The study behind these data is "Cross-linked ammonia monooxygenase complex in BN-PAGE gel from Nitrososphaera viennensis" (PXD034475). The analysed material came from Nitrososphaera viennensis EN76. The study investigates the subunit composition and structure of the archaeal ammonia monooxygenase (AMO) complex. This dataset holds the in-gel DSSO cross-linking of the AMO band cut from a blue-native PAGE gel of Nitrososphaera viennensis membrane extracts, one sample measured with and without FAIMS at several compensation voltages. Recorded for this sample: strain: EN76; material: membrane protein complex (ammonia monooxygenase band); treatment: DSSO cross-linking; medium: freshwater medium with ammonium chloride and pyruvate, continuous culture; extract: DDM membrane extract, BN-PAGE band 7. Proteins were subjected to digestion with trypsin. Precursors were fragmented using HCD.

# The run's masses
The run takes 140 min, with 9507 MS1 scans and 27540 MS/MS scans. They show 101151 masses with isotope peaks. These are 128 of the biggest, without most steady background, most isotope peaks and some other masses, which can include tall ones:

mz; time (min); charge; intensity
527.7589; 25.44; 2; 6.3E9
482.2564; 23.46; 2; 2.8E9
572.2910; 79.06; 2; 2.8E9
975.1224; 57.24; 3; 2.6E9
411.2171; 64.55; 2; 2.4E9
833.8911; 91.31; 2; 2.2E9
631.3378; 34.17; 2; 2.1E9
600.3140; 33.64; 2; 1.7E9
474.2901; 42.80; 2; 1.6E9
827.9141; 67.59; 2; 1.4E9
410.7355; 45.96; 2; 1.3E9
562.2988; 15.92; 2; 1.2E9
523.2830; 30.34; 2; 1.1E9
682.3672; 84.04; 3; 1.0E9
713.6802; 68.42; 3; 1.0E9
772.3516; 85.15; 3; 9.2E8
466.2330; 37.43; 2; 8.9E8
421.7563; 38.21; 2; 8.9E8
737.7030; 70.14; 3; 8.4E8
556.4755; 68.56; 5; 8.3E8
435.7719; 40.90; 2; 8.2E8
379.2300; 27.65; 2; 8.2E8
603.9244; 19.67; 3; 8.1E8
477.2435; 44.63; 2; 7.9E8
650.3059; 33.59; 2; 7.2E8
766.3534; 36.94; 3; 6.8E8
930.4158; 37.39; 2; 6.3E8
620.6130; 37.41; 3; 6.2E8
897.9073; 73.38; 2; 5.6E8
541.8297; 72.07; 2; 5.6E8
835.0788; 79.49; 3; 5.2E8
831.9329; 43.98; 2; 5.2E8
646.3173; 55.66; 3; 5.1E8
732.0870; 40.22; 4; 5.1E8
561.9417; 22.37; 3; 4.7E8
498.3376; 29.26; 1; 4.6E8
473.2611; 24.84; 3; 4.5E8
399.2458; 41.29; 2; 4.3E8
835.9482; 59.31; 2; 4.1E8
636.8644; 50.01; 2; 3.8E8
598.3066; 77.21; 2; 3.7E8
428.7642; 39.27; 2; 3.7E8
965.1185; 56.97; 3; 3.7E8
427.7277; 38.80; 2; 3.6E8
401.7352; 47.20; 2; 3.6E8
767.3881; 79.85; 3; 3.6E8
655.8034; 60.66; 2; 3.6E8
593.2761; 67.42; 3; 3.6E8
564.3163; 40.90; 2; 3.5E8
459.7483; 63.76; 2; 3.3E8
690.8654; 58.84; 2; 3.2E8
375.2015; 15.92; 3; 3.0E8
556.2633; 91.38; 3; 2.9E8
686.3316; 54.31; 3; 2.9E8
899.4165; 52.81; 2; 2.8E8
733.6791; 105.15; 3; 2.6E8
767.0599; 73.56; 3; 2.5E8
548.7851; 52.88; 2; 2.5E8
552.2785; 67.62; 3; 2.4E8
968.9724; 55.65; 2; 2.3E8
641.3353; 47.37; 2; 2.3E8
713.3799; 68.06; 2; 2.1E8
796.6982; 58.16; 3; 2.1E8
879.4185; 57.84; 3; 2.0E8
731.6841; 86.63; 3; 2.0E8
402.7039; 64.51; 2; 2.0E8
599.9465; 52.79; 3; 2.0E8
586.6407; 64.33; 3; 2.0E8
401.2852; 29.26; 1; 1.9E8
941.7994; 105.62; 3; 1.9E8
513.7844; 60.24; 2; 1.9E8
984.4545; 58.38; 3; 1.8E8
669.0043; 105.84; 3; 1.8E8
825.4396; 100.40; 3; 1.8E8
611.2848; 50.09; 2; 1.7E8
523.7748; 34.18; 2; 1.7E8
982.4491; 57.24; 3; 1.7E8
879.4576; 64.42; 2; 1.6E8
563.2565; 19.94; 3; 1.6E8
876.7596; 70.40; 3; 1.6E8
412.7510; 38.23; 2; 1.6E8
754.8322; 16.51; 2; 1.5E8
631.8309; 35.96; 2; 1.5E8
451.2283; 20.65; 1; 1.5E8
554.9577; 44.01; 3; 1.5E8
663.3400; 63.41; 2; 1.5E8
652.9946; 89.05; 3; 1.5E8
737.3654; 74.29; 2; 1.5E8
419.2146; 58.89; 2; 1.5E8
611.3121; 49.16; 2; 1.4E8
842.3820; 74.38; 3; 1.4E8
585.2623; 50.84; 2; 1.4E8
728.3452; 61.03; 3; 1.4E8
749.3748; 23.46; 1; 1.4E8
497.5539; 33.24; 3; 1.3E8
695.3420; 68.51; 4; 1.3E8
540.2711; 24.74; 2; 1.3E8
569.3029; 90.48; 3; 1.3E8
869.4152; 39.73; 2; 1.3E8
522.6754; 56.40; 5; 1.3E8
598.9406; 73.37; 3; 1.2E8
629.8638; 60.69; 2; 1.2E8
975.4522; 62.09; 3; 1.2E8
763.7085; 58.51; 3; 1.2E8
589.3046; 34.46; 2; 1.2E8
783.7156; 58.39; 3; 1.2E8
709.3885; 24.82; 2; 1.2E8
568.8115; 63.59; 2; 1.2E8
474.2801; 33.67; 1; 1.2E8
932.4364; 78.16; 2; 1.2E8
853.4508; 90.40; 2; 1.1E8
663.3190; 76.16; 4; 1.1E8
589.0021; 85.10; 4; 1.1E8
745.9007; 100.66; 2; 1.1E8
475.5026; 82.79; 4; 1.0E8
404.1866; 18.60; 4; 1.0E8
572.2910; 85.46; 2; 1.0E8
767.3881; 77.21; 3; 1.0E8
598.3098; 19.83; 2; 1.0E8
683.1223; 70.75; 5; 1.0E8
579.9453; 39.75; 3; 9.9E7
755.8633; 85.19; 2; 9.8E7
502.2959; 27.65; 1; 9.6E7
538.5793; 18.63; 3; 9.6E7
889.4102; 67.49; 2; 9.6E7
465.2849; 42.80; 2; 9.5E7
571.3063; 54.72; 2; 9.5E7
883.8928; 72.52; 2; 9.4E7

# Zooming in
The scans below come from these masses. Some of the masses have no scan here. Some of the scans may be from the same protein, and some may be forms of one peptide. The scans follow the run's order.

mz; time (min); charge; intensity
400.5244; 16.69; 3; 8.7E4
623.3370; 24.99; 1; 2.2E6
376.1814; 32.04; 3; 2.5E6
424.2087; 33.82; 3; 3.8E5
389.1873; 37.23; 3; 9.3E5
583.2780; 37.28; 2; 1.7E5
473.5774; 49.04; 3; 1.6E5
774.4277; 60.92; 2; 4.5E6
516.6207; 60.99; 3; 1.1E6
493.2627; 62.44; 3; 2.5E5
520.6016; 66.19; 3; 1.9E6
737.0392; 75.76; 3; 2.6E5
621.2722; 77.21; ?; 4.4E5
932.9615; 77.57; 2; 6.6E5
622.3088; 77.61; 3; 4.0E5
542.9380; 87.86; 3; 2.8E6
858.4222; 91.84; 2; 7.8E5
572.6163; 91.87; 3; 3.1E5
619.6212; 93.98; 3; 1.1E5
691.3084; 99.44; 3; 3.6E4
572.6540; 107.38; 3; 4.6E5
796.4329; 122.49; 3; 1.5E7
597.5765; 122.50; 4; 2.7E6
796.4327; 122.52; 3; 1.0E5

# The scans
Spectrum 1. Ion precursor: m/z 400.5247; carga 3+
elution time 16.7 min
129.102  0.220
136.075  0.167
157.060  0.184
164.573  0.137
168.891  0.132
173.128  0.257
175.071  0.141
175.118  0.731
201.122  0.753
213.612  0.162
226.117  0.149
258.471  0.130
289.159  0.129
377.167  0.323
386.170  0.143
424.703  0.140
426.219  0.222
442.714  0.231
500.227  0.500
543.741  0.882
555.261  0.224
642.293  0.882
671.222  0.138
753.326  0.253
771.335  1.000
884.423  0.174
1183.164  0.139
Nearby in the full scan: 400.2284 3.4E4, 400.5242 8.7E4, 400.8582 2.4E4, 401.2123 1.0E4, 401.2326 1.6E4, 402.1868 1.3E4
Peak identities: a2+ = 173.13, y1+ = 175.12, b2+ = 201.12, y3++ = 213.61, y2+ = 289.16, y6-H2O++ = 377.17, y6++ = 386.17, y3+ = 426.22, y7++ = 442.71, y8++ = 500.23, y9++ = 543.74, y4+ = 555.26, y5+ = 642.29, y6-H2O+ = 753.33, y6+ = 771.34, y7+ = 884.42
Peptide call: ISDIESEHNR - secure
From: Putative XPB associated nuclease Bax1 (bax1, A0A060HLY1)

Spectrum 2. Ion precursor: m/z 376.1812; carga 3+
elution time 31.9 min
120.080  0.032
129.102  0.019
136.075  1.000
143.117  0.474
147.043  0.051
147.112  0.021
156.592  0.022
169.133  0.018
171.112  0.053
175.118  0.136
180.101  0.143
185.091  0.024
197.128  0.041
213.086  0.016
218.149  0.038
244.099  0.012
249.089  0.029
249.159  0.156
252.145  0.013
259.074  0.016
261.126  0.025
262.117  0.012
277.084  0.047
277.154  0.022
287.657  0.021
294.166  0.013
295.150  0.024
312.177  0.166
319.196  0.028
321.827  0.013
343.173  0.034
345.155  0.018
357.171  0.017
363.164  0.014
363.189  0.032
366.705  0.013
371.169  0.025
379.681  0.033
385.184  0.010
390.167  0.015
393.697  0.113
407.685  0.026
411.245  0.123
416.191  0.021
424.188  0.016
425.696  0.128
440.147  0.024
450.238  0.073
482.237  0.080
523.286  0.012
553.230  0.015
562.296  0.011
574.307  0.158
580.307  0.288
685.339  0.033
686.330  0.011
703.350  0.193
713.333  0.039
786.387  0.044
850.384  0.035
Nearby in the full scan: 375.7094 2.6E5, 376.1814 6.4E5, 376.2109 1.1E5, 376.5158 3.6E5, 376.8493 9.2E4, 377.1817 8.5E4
Peak identities: imm. Y = 136.08, y2++ = 156.59, y1+ = 175.12, int(M(ox)E-CO) = 249.09, a2+ = 249.16, int(M(ox)E-H2O) = 259.07, int(LM(ox)) = 261.13, int(M(ox)E) = 277.08, b2+ = 277.15, y4++ = 287.66, y2-H2O+ = 294.17, y2-NH3+ = 295.15, y2+ = 312.18, y7+++ = 321.83, y5-H2O++ = 343.17, int(LM(ox)E) = 390.17, y6-CH4SO++ = 393.70, y3+ = 411.25, b3+ = 424.19, y6++ = 425.70, int(M(ox)EY) = 440.15, y7-CH4SO++ = 450.24, y7++ = 482.24, b4+ = 553.23, y4+ = 574.31, y5-H2O+ = 685.34, y5+ = 703.35, y6-CH4SO+ = 786.39, y6+ = 850.38
Peptide call: YLM(ox)EYVHR - secure
From: Putative cytochrome oxidase assembly protein (ctaA2, A0A060HI99)

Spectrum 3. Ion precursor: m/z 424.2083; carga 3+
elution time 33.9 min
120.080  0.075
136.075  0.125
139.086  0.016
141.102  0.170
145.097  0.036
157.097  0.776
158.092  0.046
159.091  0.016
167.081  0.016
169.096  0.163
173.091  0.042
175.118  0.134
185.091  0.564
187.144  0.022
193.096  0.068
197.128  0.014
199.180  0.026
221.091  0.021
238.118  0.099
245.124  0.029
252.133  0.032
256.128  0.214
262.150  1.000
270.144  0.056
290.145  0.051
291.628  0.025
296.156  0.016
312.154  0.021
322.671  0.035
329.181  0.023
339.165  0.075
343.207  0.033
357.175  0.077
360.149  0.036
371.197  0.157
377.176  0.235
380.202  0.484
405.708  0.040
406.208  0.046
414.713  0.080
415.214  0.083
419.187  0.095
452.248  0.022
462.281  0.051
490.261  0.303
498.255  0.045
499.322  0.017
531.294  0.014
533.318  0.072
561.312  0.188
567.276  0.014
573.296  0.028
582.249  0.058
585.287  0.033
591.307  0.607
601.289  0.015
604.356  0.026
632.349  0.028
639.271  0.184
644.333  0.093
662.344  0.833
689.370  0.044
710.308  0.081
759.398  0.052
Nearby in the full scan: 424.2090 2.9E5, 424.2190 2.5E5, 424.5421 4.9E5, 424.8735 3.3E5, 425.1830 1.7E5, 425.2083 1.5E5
Peak identities: b2-NH3++ = 120.08, imm. Y = 136.08, y1-NH3+ = 158.09, y1+ = 175.12, y2+ = 290.15, y4++ = 291.63, b3+ = 343.21, y3+ = 419.19, a5+ = 533.32, b5+ = 561.31, y4+ = 582.25, a6+ = 604.36, b6+ = 632.35, y5+ = 639.27, b7+ = 689.37, y6+ = 710.31
Peptide call: RVSFAAGYEDR - probable
From: Exo-alpha-sialidase (NVIE_022460, A0A060HTT7)

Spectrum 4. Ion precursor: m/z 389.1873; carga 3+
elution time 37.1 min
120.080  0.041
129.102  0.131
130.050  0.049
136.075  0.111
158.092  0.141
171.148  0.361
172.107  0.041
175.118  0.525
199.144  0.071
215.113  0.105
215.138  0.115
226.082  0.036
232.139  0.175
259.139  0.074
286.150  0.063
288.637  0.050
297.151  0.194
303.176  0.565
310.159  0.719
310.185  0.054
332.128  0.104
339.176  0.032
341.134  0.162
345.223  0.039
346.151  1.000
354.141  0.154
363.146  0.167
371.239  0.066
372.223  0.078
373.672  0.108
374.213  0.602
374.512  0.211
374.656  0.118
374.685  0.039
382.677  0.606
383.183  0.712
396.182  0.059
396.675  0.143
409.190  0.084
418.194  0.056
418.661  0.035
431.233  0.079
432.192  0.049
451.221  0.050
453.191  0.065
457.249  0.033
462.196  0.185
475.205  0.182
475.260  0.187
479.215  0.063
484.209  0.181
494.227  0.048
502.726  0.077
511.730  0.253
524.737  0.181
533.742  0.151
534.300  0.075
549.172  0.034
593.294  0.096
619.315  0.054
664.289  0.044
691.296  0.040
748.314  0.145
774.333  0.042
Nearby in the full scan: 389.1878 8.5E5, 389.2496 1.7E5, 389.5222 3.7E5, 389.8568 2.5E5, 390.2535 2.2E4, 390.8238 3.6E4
Peak identities: y1-NH3+ = 158.09, a2+ = 171.15, y1+ = 175.12, b2+ = 199.14, y2-NH3+ = 215.11, y2+ = 232.14, y3-NH3+ = 286.15, y3+ = 303.18, y4+ = 374.21, precursor-H2O+++ = 383.18, y8-H2O++ = 418.66, a4+ = 451.22, y5-H2O+ = 457.25, y9-H2O++ = 475.21, y5+ = 475.26, b4+ = 479.22, y9++ = 484.21, y10-H2O++ = 524.74, y10++ = 533.74, b6+ = 691.30, b7-H2O+ = 774.33
Peptide call: VVLEPDTAAGR plus a calcium ion in place of two protons (+37.947 Da), site not determined - probable
From: histidine kinase (NVIE_001040, A0A060HFY7)

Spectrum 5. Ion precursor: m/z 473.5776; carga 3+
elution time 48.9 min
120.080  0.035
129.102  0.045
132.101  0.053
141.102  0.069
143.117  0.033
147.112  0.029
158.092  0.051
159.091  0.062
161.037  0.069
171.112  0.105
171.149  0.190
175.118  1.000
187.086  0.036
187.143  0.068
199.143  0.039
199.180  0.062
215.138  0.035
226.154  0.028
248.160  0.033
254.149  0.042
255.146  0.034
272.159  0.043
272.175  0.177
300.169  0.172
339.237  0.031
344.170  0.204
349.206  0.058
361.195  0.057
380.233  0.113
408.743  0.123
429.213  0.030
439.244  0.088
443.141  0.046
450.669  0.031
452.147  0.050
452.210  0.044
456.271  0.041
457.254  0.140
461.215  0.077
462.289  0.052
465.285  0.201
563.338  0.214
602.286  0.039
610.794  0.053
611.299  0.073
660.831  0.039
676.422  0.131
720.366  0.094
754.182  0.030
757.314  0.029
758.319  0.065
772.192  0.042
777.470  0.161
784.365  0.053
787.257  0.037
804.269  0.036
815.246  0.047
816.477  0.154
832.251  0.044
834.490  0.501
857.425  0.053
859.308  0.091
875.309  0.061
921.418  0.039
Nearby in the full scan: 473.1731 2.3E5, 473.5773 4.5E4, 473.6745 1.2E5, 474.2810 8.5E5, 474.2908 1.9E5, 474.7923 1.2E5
Peak identities: y1-NH3+ = 158.09, imm. W = 159.09, a2+ = 171.15, y1+ = 175.12, b2+ = 199.14, y2-NH3+ = 255.15, y2+ = 272.18, y7-CH4SO++ = 429.21, y7-H2O++ = 452.21, y7++ = 461.22, y9-NH3++ = 602.29, y9++ = 610.79, y9++ 13C = 611.30, y6-CH4SO+ = 720.37, y6+ = 784.37, y7-CH4SO+ = 857.43, y7+ = 921.42
Peptide call: VVWIHTM(ox)YTPR - probable
From: Putative cysteine synthase (cysM1, A0A060HR66)

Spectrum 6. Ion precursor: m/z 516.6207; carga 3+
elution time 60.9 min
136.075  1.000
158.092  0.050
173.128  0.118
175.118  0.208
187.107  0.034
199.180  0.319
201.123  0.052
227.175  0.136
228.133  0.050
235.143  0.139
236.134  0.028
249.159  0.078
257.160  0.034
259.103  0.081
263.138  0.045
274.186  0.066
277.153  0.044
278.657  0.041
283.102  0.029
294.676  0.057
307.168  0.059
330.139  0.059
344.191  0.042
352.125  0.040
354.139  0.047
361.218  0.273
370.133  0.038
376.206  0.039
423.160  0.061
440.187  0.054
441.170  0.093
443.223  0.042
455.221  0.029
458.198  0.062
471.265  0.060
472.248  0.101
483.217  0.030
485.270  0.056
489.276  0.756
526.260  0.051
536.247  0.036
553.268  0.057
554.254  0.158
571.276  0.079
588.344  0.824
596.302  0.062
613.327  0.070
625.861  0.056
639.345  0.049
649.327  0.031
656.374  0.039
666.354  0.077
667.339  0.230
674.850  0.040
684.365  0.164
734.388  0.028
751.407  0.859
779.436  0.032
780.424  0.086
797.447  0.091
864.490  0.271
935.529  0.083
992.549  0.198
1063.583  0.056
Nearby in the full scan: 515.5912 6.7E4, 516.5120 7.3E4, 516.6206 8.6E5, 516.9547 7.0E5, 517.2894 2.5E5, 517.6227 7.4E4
Peak identities: imm. Y = 136.08, y1-NH3+ = 158.09, int(LS-CO) = 173.13, y1+ = 175.12, int(SV) = 187.11, a2+ = 199.18, int(LS) = 201.12, b2+ = 227.18, int(VQ) = 228.13, int(YV-CO) = 235.14, y4-H2O++ = 236.13, int(LY-CO) = 249.16, y2-NH3+ = 257.16, int(SGN) = 259.10, int(YV) = 263.14, y2+ = 274.19, int(LY) = 277.15, y5++ = 294.68, int(SGNA) = 330.14, y3-NH3+ = 344.19, y3+ = 361.22, y6++ = 376.21, y4-H2O+ = 471.27, y4-NH3+ = 472.25, b5+ = 485.27, y4+ = 489.28, y5+ = 588.34, b7-NH3+ = 596.30, b7+ = 613.33, a8+ = 656.37, b8-H2O+ = 666.35, b8-NH3+ = 667.34, b8+ = 684.37, y6+ = 751.41, b9-H2O+ = 779.44, b9-NH3+ = 780.42, b9+ = 797.45, y7+ = 864.49, y8+ = 935.53, y9+ = 992.55, y10+ = 1063.58
Peptide call: ILSGNAGALYVQSVR - secure
From: Copper resistance protein CopD (NVIE_013130, A0A060HJ45)

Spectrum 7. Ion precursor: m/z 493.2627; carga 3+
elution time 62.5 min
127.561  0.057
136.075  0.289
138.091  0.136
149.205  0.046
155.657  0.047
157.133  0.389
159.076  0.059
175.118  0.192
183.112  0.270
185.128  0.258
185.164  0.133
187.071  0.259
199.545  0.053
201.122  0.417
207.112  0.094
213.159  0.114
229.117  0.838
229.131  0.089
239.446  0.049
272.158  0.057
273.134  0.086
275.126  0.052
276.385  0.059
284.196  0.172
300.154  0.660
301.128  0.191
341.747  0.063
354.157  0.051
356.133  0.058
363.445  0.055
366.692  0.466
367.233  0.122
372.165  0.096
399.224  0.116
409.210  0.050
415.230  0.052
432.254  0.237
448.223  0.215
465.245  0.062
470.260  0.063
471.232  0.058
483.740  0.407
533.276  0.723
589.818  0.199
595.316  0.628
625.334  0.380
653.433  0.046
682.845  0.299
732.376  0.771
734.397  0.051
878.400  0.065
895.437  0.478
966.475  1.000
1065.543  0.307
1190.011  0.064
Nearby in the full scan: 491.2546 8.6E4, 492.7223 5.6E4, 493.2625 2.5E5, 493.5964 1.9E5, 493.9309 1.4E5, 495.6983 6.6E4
Peak identities: imm. Y = 136.08, int(AL-CO) = 157.13, int(DA-CO) = 159.08, y1+ = 175.12, int(AL) = 185.13, int(LV-CO) = 185.16, int(DA) = 187.07, a2+ = 201.12, int(LV) = 213.16, b2+ = 229.12, a3+ = 272.16, int(YH-CO) = 273.13, int(ALV) = 284.20, b3+ = 300.15, int(YH) = 301.13, y6++ = 366.69, int(AYH) = 372.17, int(DALV) = 399.22, y4-NH3+ = 415.23, y4+ = 432.25, y7++ = 448.22, int(VAYH) = 471.23, y8++ = 483.74, y9++ = 533.28, y10++ = 589.82, y5+ = 595.32, y11++ = 625.33, y12++ = 682.85, y6+ = 732.38, y7+ = 895.44, y8+ = 966.48, y9+ = 1065.54
Peptide call: LDALVAYHYGLSR - secure
From: site-specific DNA-methyltransferase (adenine-specific) (NVIE_009150, A0A060HIJ7)

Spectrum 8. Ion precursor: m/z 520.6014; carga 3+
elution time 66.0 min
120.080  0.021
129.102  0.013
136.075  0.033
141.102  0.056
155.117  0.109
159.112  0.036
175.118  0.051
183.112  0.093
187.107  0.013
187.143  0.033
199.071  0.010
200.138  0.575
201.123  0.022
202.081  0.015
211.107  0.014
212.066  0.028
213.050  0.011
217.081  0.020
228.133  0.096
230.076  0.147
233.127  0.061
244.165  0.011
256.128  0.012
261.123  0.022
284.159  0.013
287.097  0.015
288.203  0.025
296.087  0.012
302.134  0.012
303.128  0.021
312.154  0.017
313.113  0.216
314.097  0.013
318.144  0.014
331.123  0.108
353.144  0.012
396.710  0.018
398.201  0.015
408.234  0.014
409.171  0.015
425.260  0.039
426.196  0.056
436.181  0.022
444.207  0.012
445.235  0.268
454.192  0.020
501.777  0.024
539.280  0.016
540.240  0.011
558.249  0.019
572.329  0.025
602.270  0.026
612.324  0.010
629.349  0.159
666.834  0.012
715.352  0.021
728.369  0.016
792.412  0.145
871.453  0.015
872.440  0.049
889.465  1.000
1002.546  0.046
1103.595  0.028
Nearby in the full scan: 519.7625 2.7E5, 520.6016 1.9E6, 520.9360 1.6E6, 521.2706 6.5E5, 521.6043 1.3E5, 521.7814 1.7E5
Peak identities: imm. F = 120.08, imm. Y = 136.08, y1+ = 175.12, int(DT-H2O) = 199.07, a2+ = 200.14, int(ND-CO) = 202.08, b2-NH3+ = 211.11, int(DT) = 217.08, b2+ = 228.13, int(ND) = 230.08, int(PY-CO) = 233.13, int(PY) = 261.12, y2+ = 288.20, int(NDT-H2O) = 313.11, int(PYG) = 318.14, int(NDT) = 331.12, y6++ = 396.71, y3-NH3+ = 408.23, y3+ = 425.26, int(INDT) = 444.21, y7++ = 445.24, y8++ = 501.78, b5-H2O+ = 540.24, b5+ = 558.25, y4+ = 572.33, int(PYGFH) = 602.27, y5-NH3+ = 612.32, y5+ = 629.35, y11++ = 666.83, int(PYGFHI) = 715.35, y6+ = 792.41, y7-NH3+ = 872.44, y7+ = 889.47, y8+ = 1002.55, y9+ = 1103.60
Peptide call: NINDTIPYGFHIR - secure
From: Putative cytochrome b/b6 (petB, A0A060HMP2)

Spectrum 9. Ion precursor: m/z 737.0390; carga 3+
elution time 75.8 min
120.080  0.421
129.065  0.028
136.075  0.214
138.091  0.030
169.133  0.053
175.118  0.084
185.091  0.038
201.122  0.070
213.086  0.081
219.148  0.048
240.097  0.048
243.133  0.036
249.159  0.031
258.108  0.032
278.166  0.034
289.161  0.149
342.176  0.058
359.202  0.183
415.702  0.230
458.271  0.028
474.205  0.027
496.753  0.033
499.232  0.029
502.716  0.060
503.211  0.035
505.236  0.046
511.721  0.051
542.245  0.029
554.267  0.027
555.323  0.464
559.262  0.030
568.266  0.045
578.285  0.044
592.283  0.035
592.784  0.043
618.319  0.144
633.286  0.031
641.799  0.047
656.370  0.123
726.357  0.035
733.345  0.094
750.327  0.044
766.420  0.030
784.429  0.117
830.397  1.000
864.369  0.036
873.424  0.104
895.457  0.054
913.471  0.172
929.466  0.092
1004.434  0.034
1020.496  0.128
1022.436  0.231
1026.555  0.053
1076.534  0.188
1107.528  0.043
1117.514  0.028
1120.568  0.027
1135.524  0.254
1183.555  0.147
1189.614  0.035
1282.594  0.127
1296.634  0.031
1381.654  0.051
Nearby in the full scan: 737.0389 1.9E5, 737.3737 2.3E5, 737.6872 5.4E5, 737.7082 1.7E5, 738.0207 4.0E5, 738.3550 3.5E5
Peak identities: imm. F = 120.08, imm. Y = 136.08, y1+ = 175.12, int(PS) = 185.09, int(EQ-H2O) = 240.10, int(IE) = 243.13, int(EQ) = 258.11, y5++ = 278.17, y3-NH3+ = 342.18, y3+ = 359.20, y4+ = 458.27, b4+ = 499.23, y5+ = 555.32, b9++ = 592.28, b9++ 13C = 592.78, y6+ = 656.37, b6+ = 726.36, y7-H2O+ = 766.42, y7+ = 784.43, b7+ = 873.42, y8-H2O+ = 895.46, y8+ = 913.47, b8+ = 1020.50, y9+ = 1026.56, b9+ = 1183.56, y10+ = 1189.61, b10+ = 1296.63
Peptide call: ITM(ox)HLNFFYIEQTPVPSR - secure
From: site-specific DNA-methyltransferase (adenine-specific) (NVIE_009150, A0A060HIJ7)

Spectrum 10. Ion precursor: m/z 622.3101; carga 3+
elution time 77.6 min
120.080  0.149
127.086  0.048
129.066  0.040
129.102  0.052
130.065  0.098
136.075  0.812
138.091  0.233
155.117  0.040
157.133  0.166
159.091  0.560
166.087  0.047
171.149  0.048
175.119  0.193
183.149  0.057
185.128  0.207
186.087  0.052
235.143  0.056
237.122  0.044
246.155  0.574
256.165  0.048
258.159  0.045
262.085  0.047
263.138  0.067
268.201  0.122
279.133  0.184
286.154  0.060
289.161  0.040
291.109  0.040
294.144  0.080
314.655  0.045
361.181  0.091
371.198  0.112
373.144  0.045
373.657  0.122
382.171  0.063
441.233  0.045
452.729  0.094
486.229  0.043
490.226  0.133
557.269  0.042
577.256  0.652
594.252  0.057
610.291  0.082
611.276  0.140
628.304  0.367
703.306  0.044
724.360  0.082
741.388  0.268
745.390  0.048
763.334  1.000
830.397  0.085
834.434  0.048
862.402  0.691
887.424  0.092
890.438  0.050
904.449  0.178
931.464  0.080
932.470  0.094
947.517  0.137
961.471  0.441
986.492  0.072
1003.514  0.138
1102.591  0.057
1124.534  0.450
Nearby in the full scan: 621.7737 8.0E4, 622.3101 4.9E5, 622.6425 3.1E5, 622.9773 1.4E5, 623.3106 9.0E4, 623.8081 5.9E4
Peak identities: imm. Y = 136.08, a2+ = 157.13, imm. W = 159.09, y1+ = 175.12, b2+ = 185.13, int(YV-CO) = 235.14, y2+ = 246.16, b3+ = 256.17, int(VW-CO) = 258.16, int(YV) = 263.14, int(VW) = 286.15, y3+ = 361.18, int(SGNN) = 373.14, y6-NH3++ = 373.66, y6++ = 382.17, y4+ = 490.23, y5+ = 577.26, b7-H2O+ = 610.29, b7-NH3+ = 611.28, b7+ = 628.30, b8-NH3+ = 724.36, b8+ = 741.39, y6+ = 763.33, y7+ = 862.40, b9-NH3+ = 887.42, b9+ = 904.45, y8+ = 961.47, b10-NH3+ = 986.49, b10+ = 1003.51, b11+ = 1102.59, y9+ = 1124.53
Peptide call: IAASGNNIYVVWSEDAR - secure
From: Exo-alpha-sialidase (NVIE_022460, A0A060HTT7)

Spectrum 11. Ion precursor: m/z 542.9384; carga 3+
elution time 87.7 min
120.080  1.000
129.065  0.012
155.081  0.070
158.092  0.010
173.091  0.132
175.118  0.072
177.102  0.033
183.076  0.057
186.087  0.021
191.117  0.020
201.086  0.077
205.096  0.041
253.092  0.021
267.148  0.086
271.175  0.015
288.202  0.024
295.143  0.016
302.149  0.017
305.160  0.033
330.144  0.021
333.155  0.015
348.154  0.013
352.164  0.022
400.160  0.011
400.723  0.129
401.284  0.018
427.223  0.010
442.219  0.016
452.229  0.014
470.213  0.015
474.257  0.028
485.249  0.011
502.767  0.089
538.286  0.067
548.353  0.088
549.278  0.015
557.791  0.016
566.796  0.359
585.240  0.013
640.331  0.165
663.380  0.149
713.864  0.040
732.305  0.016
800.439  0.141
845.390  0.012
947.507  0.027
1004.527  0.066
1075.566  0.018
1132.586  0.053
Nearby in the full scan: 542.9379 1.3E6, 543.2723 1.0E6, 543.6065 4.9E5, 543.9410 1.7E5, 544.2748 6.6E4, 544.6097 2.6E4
Peak identities: imm. F = 120.08, int(GA) = 129.07, y1-NH3+ = 158.09, a2+ = 173.09, y1+ = 175.12, int(FG-CO) = 177.10, b2-H2O+ = 183.08, int(GAG) = 186.09, b2+ = 201.09, int(FG) = 205.10, int(HD) = 253.09, int(FF-CO) = 267.15, y2-NH3+ = 271.18, y2+ = 288.20, int(FF) = 295.14, b3-H2O+ = 330.14, int(FGAG) = 333.16, b3+ = 348.15, int(FFG) = 352.16, int(FHD) = 400.16, y6++ = 400.72, y3+ = 401.28, y11+++ = 427.22, y7++ = 474.26, y8++ = 502.77, y9++ = 538.29, y4+ = 548.35, y10-H2O++ = 557.79, y10++ = 566.80, y11++ = 640.33, y5+ = 663.38, y12++ = 713.86, y6+ = 800.44, y7+ = 947.51, y8+ = 1004.53, y9+ = 1075.57, y10+ = 1132.59
Peptide call: EAFFGAGFHDFILR - secure
From: Putative cytochrome b/b6 (petB, A0A060HMP2)

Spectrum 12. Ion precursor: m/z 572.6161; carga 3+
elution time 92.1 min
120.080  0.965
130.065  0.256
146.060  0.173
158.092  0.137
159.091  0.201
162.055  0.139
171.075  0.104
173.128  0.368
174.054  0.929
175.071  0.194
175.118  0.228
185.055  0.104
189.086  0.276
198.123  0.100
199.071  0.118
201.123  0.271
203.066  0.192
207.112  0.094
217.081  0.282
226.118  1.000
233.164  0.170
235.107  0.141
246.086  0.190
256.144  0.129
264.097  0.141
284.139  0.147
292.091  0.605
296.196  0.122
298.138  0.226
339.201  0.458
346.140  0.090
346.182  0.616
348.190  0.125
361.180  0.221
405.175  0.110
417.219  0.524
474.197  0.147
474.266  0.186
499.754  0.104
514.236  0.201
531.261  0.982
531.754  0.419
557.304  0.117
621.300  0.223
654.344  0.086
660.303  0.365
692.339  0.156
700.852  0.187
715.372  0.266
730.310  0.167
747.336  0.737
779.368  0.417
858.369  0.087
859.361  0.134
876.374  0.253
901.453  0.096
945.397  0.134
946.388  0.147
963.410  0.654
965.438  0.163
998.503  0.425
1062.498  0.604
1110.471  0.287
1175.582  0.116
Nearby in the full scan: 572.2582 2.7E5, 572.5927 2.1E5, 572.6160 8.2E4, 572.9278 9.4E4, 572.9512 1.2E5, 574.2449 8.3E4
Peak identities: y1-NH3+ = 158.09, imm. W = 159.09, a2+ = 175.07, y1+ = 175.12, b2-H2O+ = 185.06, b2+ = 203.07, b3-H2O+ = 298.14, int(LPQ) = 339.20, y3+ = 361.18, y4+ = 474.27, y9-CH4SO++ = 499.75, y9++ = 531.75, y5-CH4SO+ = 557.30, y5+ = 621.30, b6+ = 654.34, y6+ = 692.34, y12++ = 700.85, y7-CH4SO+ = 715.37, y7+ = 779.37, y8-CH4SO+ = 901.45, y8+ = 965.44, y9-CH4SO+ = 998.50, y9+ = 1062.50, y10+ = 1175.58
Peptide call: DSLPQLPWSAM(ox)LGER - secure
From: Uncharacterized protein (NVIE_002990, A0A060HFY2)

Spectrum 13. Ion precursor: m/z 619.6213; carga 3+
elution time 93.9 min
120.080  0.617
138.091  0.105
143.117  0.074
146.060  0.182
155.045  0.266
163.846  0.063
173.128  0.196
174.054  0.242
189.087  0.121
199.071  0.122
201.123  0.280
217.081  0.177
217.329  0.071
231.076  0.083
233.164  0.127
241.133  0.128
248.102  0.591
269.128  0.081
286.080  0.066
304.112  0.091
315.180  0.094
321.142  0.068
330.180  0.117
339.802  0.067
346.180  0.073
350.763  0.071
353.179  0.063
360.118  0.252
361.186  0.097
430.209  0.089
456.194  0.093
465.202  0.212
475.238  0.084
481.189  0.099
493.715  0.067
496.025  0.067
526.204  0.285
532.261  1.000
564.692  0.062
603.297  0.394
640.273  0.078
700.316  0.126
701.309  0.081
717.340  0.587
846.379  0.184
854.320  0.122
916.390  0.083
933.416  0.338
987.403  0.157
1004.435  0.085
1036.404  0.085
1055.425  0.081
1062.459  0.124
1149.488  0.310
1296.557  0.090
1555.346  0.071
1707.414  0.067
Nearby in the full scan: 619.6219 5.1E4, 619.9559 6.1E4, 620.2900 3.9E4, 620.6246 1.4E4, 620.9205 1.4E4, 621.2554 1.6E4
Peak identities: no assignments
Peptide call: no peptide assigned

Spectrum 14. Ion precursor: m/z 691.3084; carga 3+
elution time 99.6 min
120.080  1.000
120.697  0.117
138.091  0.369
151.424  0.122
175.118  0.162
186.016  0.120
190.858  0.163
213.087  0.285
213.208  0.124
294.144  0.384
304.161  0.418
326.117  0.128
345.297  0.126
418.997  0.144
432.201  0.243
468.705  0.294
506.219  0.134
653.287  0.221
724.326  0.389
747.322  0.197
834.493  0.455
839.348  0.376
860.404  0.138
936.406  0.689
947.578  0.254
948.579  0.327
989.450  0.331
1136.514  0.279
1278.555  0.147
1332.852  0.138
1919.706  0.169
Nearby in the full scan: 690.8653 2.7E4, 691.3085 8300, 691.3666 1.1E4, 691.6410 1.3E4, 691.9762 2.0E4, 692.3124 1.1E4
Peak identities: imm. F = 120.08, y1+ = 175.12, int(PD) = 213.09, y2+ = 304.16, b3+ = 432.20, y8++ = 468.71, y4+ = 506.22, y5+ = 653.29, y6+ = 724.33, b5+ = 747.32, y7+ = 839.35, b6+ = 860.40, y8+ = 936.41, b7+ = 989.45, b8+ = 1136.51
Peptide call: FFHWELEFPDAFSDER - secure
From: site-specific DNA-methyltransferase (adenine-specific) (NVIE_009150, A0A060HIJ7)

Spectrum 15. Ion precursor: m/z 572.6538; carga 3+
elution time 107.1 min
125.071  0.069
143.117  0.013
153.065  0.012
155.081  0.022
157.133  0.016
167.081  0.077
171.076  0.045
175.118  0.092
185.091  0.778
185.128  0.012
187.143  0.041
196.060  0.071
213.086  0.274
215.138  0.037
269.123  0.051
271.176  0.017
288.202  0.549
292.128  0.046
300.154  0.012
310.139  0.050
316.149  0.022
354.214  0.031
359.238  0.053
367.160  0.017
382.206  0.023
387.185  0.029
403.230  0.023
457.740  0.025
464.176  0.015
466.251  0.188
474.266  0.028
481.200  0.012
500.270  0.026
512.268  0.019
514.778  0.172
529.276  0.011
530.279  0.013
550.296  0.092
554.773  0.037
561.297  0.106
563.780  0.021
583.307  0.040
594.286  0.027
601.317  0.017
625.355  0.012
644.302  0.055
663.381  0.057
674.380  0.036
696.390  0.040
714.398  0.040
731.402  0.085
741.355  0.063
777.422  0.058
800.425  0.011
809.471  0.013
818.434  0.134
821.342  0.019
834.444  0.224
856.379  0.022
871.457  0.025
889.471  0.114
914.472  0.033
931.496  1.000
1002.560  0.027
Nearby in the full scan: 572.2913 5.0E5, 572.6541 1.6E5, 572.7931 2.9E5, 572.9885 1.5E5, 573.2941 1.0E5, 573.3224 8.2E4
Peak identities: y1+ = 175.12, a2+ = 187.14, b2+ = 215.14, y2-NH3+ = 271.18, y2+ = 288.20, int(DLA) = 300.15, int(ISD) = 316.15, y3+ = 359.24, int(SDLA) = 387.19, y4+ = 474.27, b5-H2O+ = 512.27, b5+ = 530.28, y5+ = 561.30, b6-H2O+ = 625.36, y6+ = 674.38, b7-H2O+ = 696.39, b7+ = 714.40, y7+ = 731.40, y8-H2O+ = 800.43, b8-H2O+ = 809.47, y8+ = 818.43, y9-H2O+ = 871.46, y9+ = 889.47, y10+ = 1002.56
Peptide call: LTISDLAIASGLSDALR - secure
From: Uncharacterized protein (NVIE_002990, A0A060HFY2)

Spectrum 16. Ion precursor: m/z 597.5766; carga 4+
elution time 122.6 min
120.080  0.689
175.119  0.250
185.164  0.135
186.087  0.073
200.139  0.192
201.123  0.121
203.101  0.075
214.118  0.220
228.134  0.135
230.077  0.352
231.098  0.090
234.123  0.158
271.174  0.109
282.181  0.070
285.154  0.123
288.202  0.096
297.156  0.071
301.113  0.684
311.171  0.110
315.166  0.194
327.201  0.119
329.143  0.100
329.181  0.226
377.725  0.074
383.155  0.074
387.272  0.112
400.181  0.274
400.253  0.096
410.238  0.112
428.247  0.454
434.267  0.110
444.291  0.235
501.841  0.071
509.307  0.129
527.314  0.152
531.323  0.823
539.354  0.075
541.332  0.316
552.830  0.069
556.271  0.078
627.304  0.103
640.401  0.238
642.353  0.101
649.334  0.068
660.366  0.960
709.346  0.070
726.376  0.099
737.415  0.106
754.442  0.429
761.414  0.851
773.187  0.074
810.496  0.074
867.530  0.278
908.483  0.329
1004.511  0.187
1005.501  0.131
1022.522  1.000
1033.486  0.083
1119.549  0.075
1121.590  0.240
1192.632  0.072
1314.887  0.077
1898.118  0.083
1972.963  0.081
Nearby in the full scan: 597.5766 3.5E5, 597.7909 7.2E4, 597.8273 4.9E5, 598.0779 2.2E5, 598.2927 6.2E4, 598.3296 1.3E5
Peak identities: imm. F = 120.08, y1+ = 175.12, int(NA) = 186.09, int(QV-CO) = 200.14, b2+ = 201.12, int(TE-CO) = 203.10, int(VN) = 214.12, int(QV) = 228.13, int(DN) = 230.08, int(TE) = 231.10, y2-NH3+ = 271.17, int(NAV) = 285.15, y2+ = 288.20, int(SQV-H2O) = 297.16, int(DNA) = 301.11, b3-H2O+ = 311.17, int(SQV) = 315.17, int(LVN) = 327.20, int(VDN) = 329.14, b3+ = 329.18, y3+ = 387.27, int(VDNA) = 400.18, a4+ = 400.25, b4-H2O+ = 410.24, b4+ = 428.25, y4+ = 444.29, y5+ = 531.32, b5+ = 541.33, b6+ = 640.40, y6-H2O+ = 642.35, y6+ = 660.37, b7-NH3+ = 737.42, b7+ = 754.44, y7+ = 761.41, b8+ = 867.53, y8+ = 908.48, y9-H2O+ = 1004.51, y9-NH3+ = 1005.50, y9+ = 1022.52, y10+ = 1121.59, y11+ = 1192.63
Peptide call: ISQVLVNLVDNAVNFTESGVIR - secure
From: histidine kinase (NVIE_001040, A0A060HFY7)

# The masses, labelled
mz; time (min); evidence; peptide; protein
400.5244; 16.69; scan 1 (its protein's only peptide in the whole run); ISDIESEHNR; bax1 (rests on one peptide)
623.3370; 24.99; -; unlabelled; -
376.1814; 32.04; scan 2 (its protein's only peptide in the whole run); YLM(ox)EYVHR; ctaA2 (rests on one peptide)
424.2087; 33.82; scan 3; RVSFAAGYEDR; Exo-alpha-sialidase (A0A060HTT7)
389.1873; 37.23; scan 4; VVLEPDTAAGR and a calcium ion in place of two protons (+37.947 Da), position not fixed by the fragments; histidine kinase (A0A060HFY7)
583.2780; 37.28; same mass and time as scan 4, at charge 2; VVLEPDTAAGR plus a calcium ion in place of two protons (+37.947 Da), site not determined; histidine kinase (A0A060HFY7)
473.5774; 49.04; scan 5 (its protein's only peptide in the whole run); VVWIHTM(ox)YTPR; cysM1 (rests on one peptide)
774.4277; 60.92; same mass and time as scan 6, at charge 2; ILSGNAGALYVQSVR; Copper resistance protein CopD (A0A060HJ45)
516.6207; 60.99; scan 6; ILSGNAGALYVQSVR; Copper resistance protein CopD (A0A060HJ45)
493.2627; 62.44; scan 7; LDALVAYHYGLSR; site-specific DNA-methyltransferase (adenine-specific) (A0A060HIJ7)
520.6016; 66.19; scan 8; NINDTIPYGFHIR; petB
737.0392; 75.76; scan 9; ITM(ox)HLNFFYIEQTPVPSR; site-specific DNA-methyltransferase (adenine-specific) (A0A060HIJ7)
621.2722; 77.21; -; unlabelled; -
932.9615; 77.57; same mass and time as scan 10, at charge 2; IAASGNNIYVVWSEDAR; Exo-alpha-sialidase (A0A060HTT7)
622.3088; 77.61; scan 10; IAASGNNIYVVWSEDAR; Exo-alpha-sialidase (A0A060HTT7)
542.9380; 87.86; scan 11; EAFFGAGFHDFILR; petB
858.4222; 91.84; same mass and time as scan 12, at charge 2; DSLPQLPWSAM(ox)LGER; Uncharacterized protein (A0A060HFY2)
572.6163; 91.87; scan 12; DSLPQLPWSAM(ox)LGER; Uncharacterized protein (A0A060HFY2)
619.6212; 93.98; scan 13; unlabelled; -
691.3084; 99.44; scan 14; FFHWELEFPDAFSDER; site-specific DNA-methyltransferase (adenine-specific) (A0A060HIJ7)
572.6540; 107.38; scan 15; LTISDLAIASGLSDALR; Uncharacterized protein (A0A060HFY2)
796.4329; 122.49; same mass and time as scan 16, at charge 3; ISQVLVNLVDNAVNFTESGVIR; histidine kinase (A0A060HFY7)
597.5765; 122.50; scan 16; ISQVLVNLVDNAVNFTESGVIR; histidine kinase (A0A060HFY7)
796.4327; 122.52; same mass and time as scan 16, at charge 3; ISQVLVNLVDNAVNFTESGVIR; histidine kinase (A0A060HFY7)

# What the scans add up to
- Scans 3 and 10: 2 peptides of Exo-alpha-sialidase (NVIE_022460, A0A060HTT7). These scans cover residues 208-224 and 410-420 of its 530 residues.
- Scans 4 and 16: 2 peptides of histidine kinase (NVIE_001040, A0A060HFY7). These scans cover residues 486-518 of its 590 residues.
- Scans 7, 9 and 14: 3 peptides of site-specific DNA-methyltransferase (adenine-specific) (NVIE_009150, A0A060HIJ7). These scans cover residues 855-870, 1250-1267 and 1316-1328 of its 1383 residues.
- Scans 8 and 11: 2 peptides of Putative cytochrome b/b6 (petB, A0A060HMP2). These scans cover residues 80-92 and 176-189 of its 543 residues.
- Scans 12 and 15: 2 peptides of Uncharacterized protein (NVIE_002990, A0A060HFY2). These scans cover residues 31-47 and 94-108 of its 157 residues.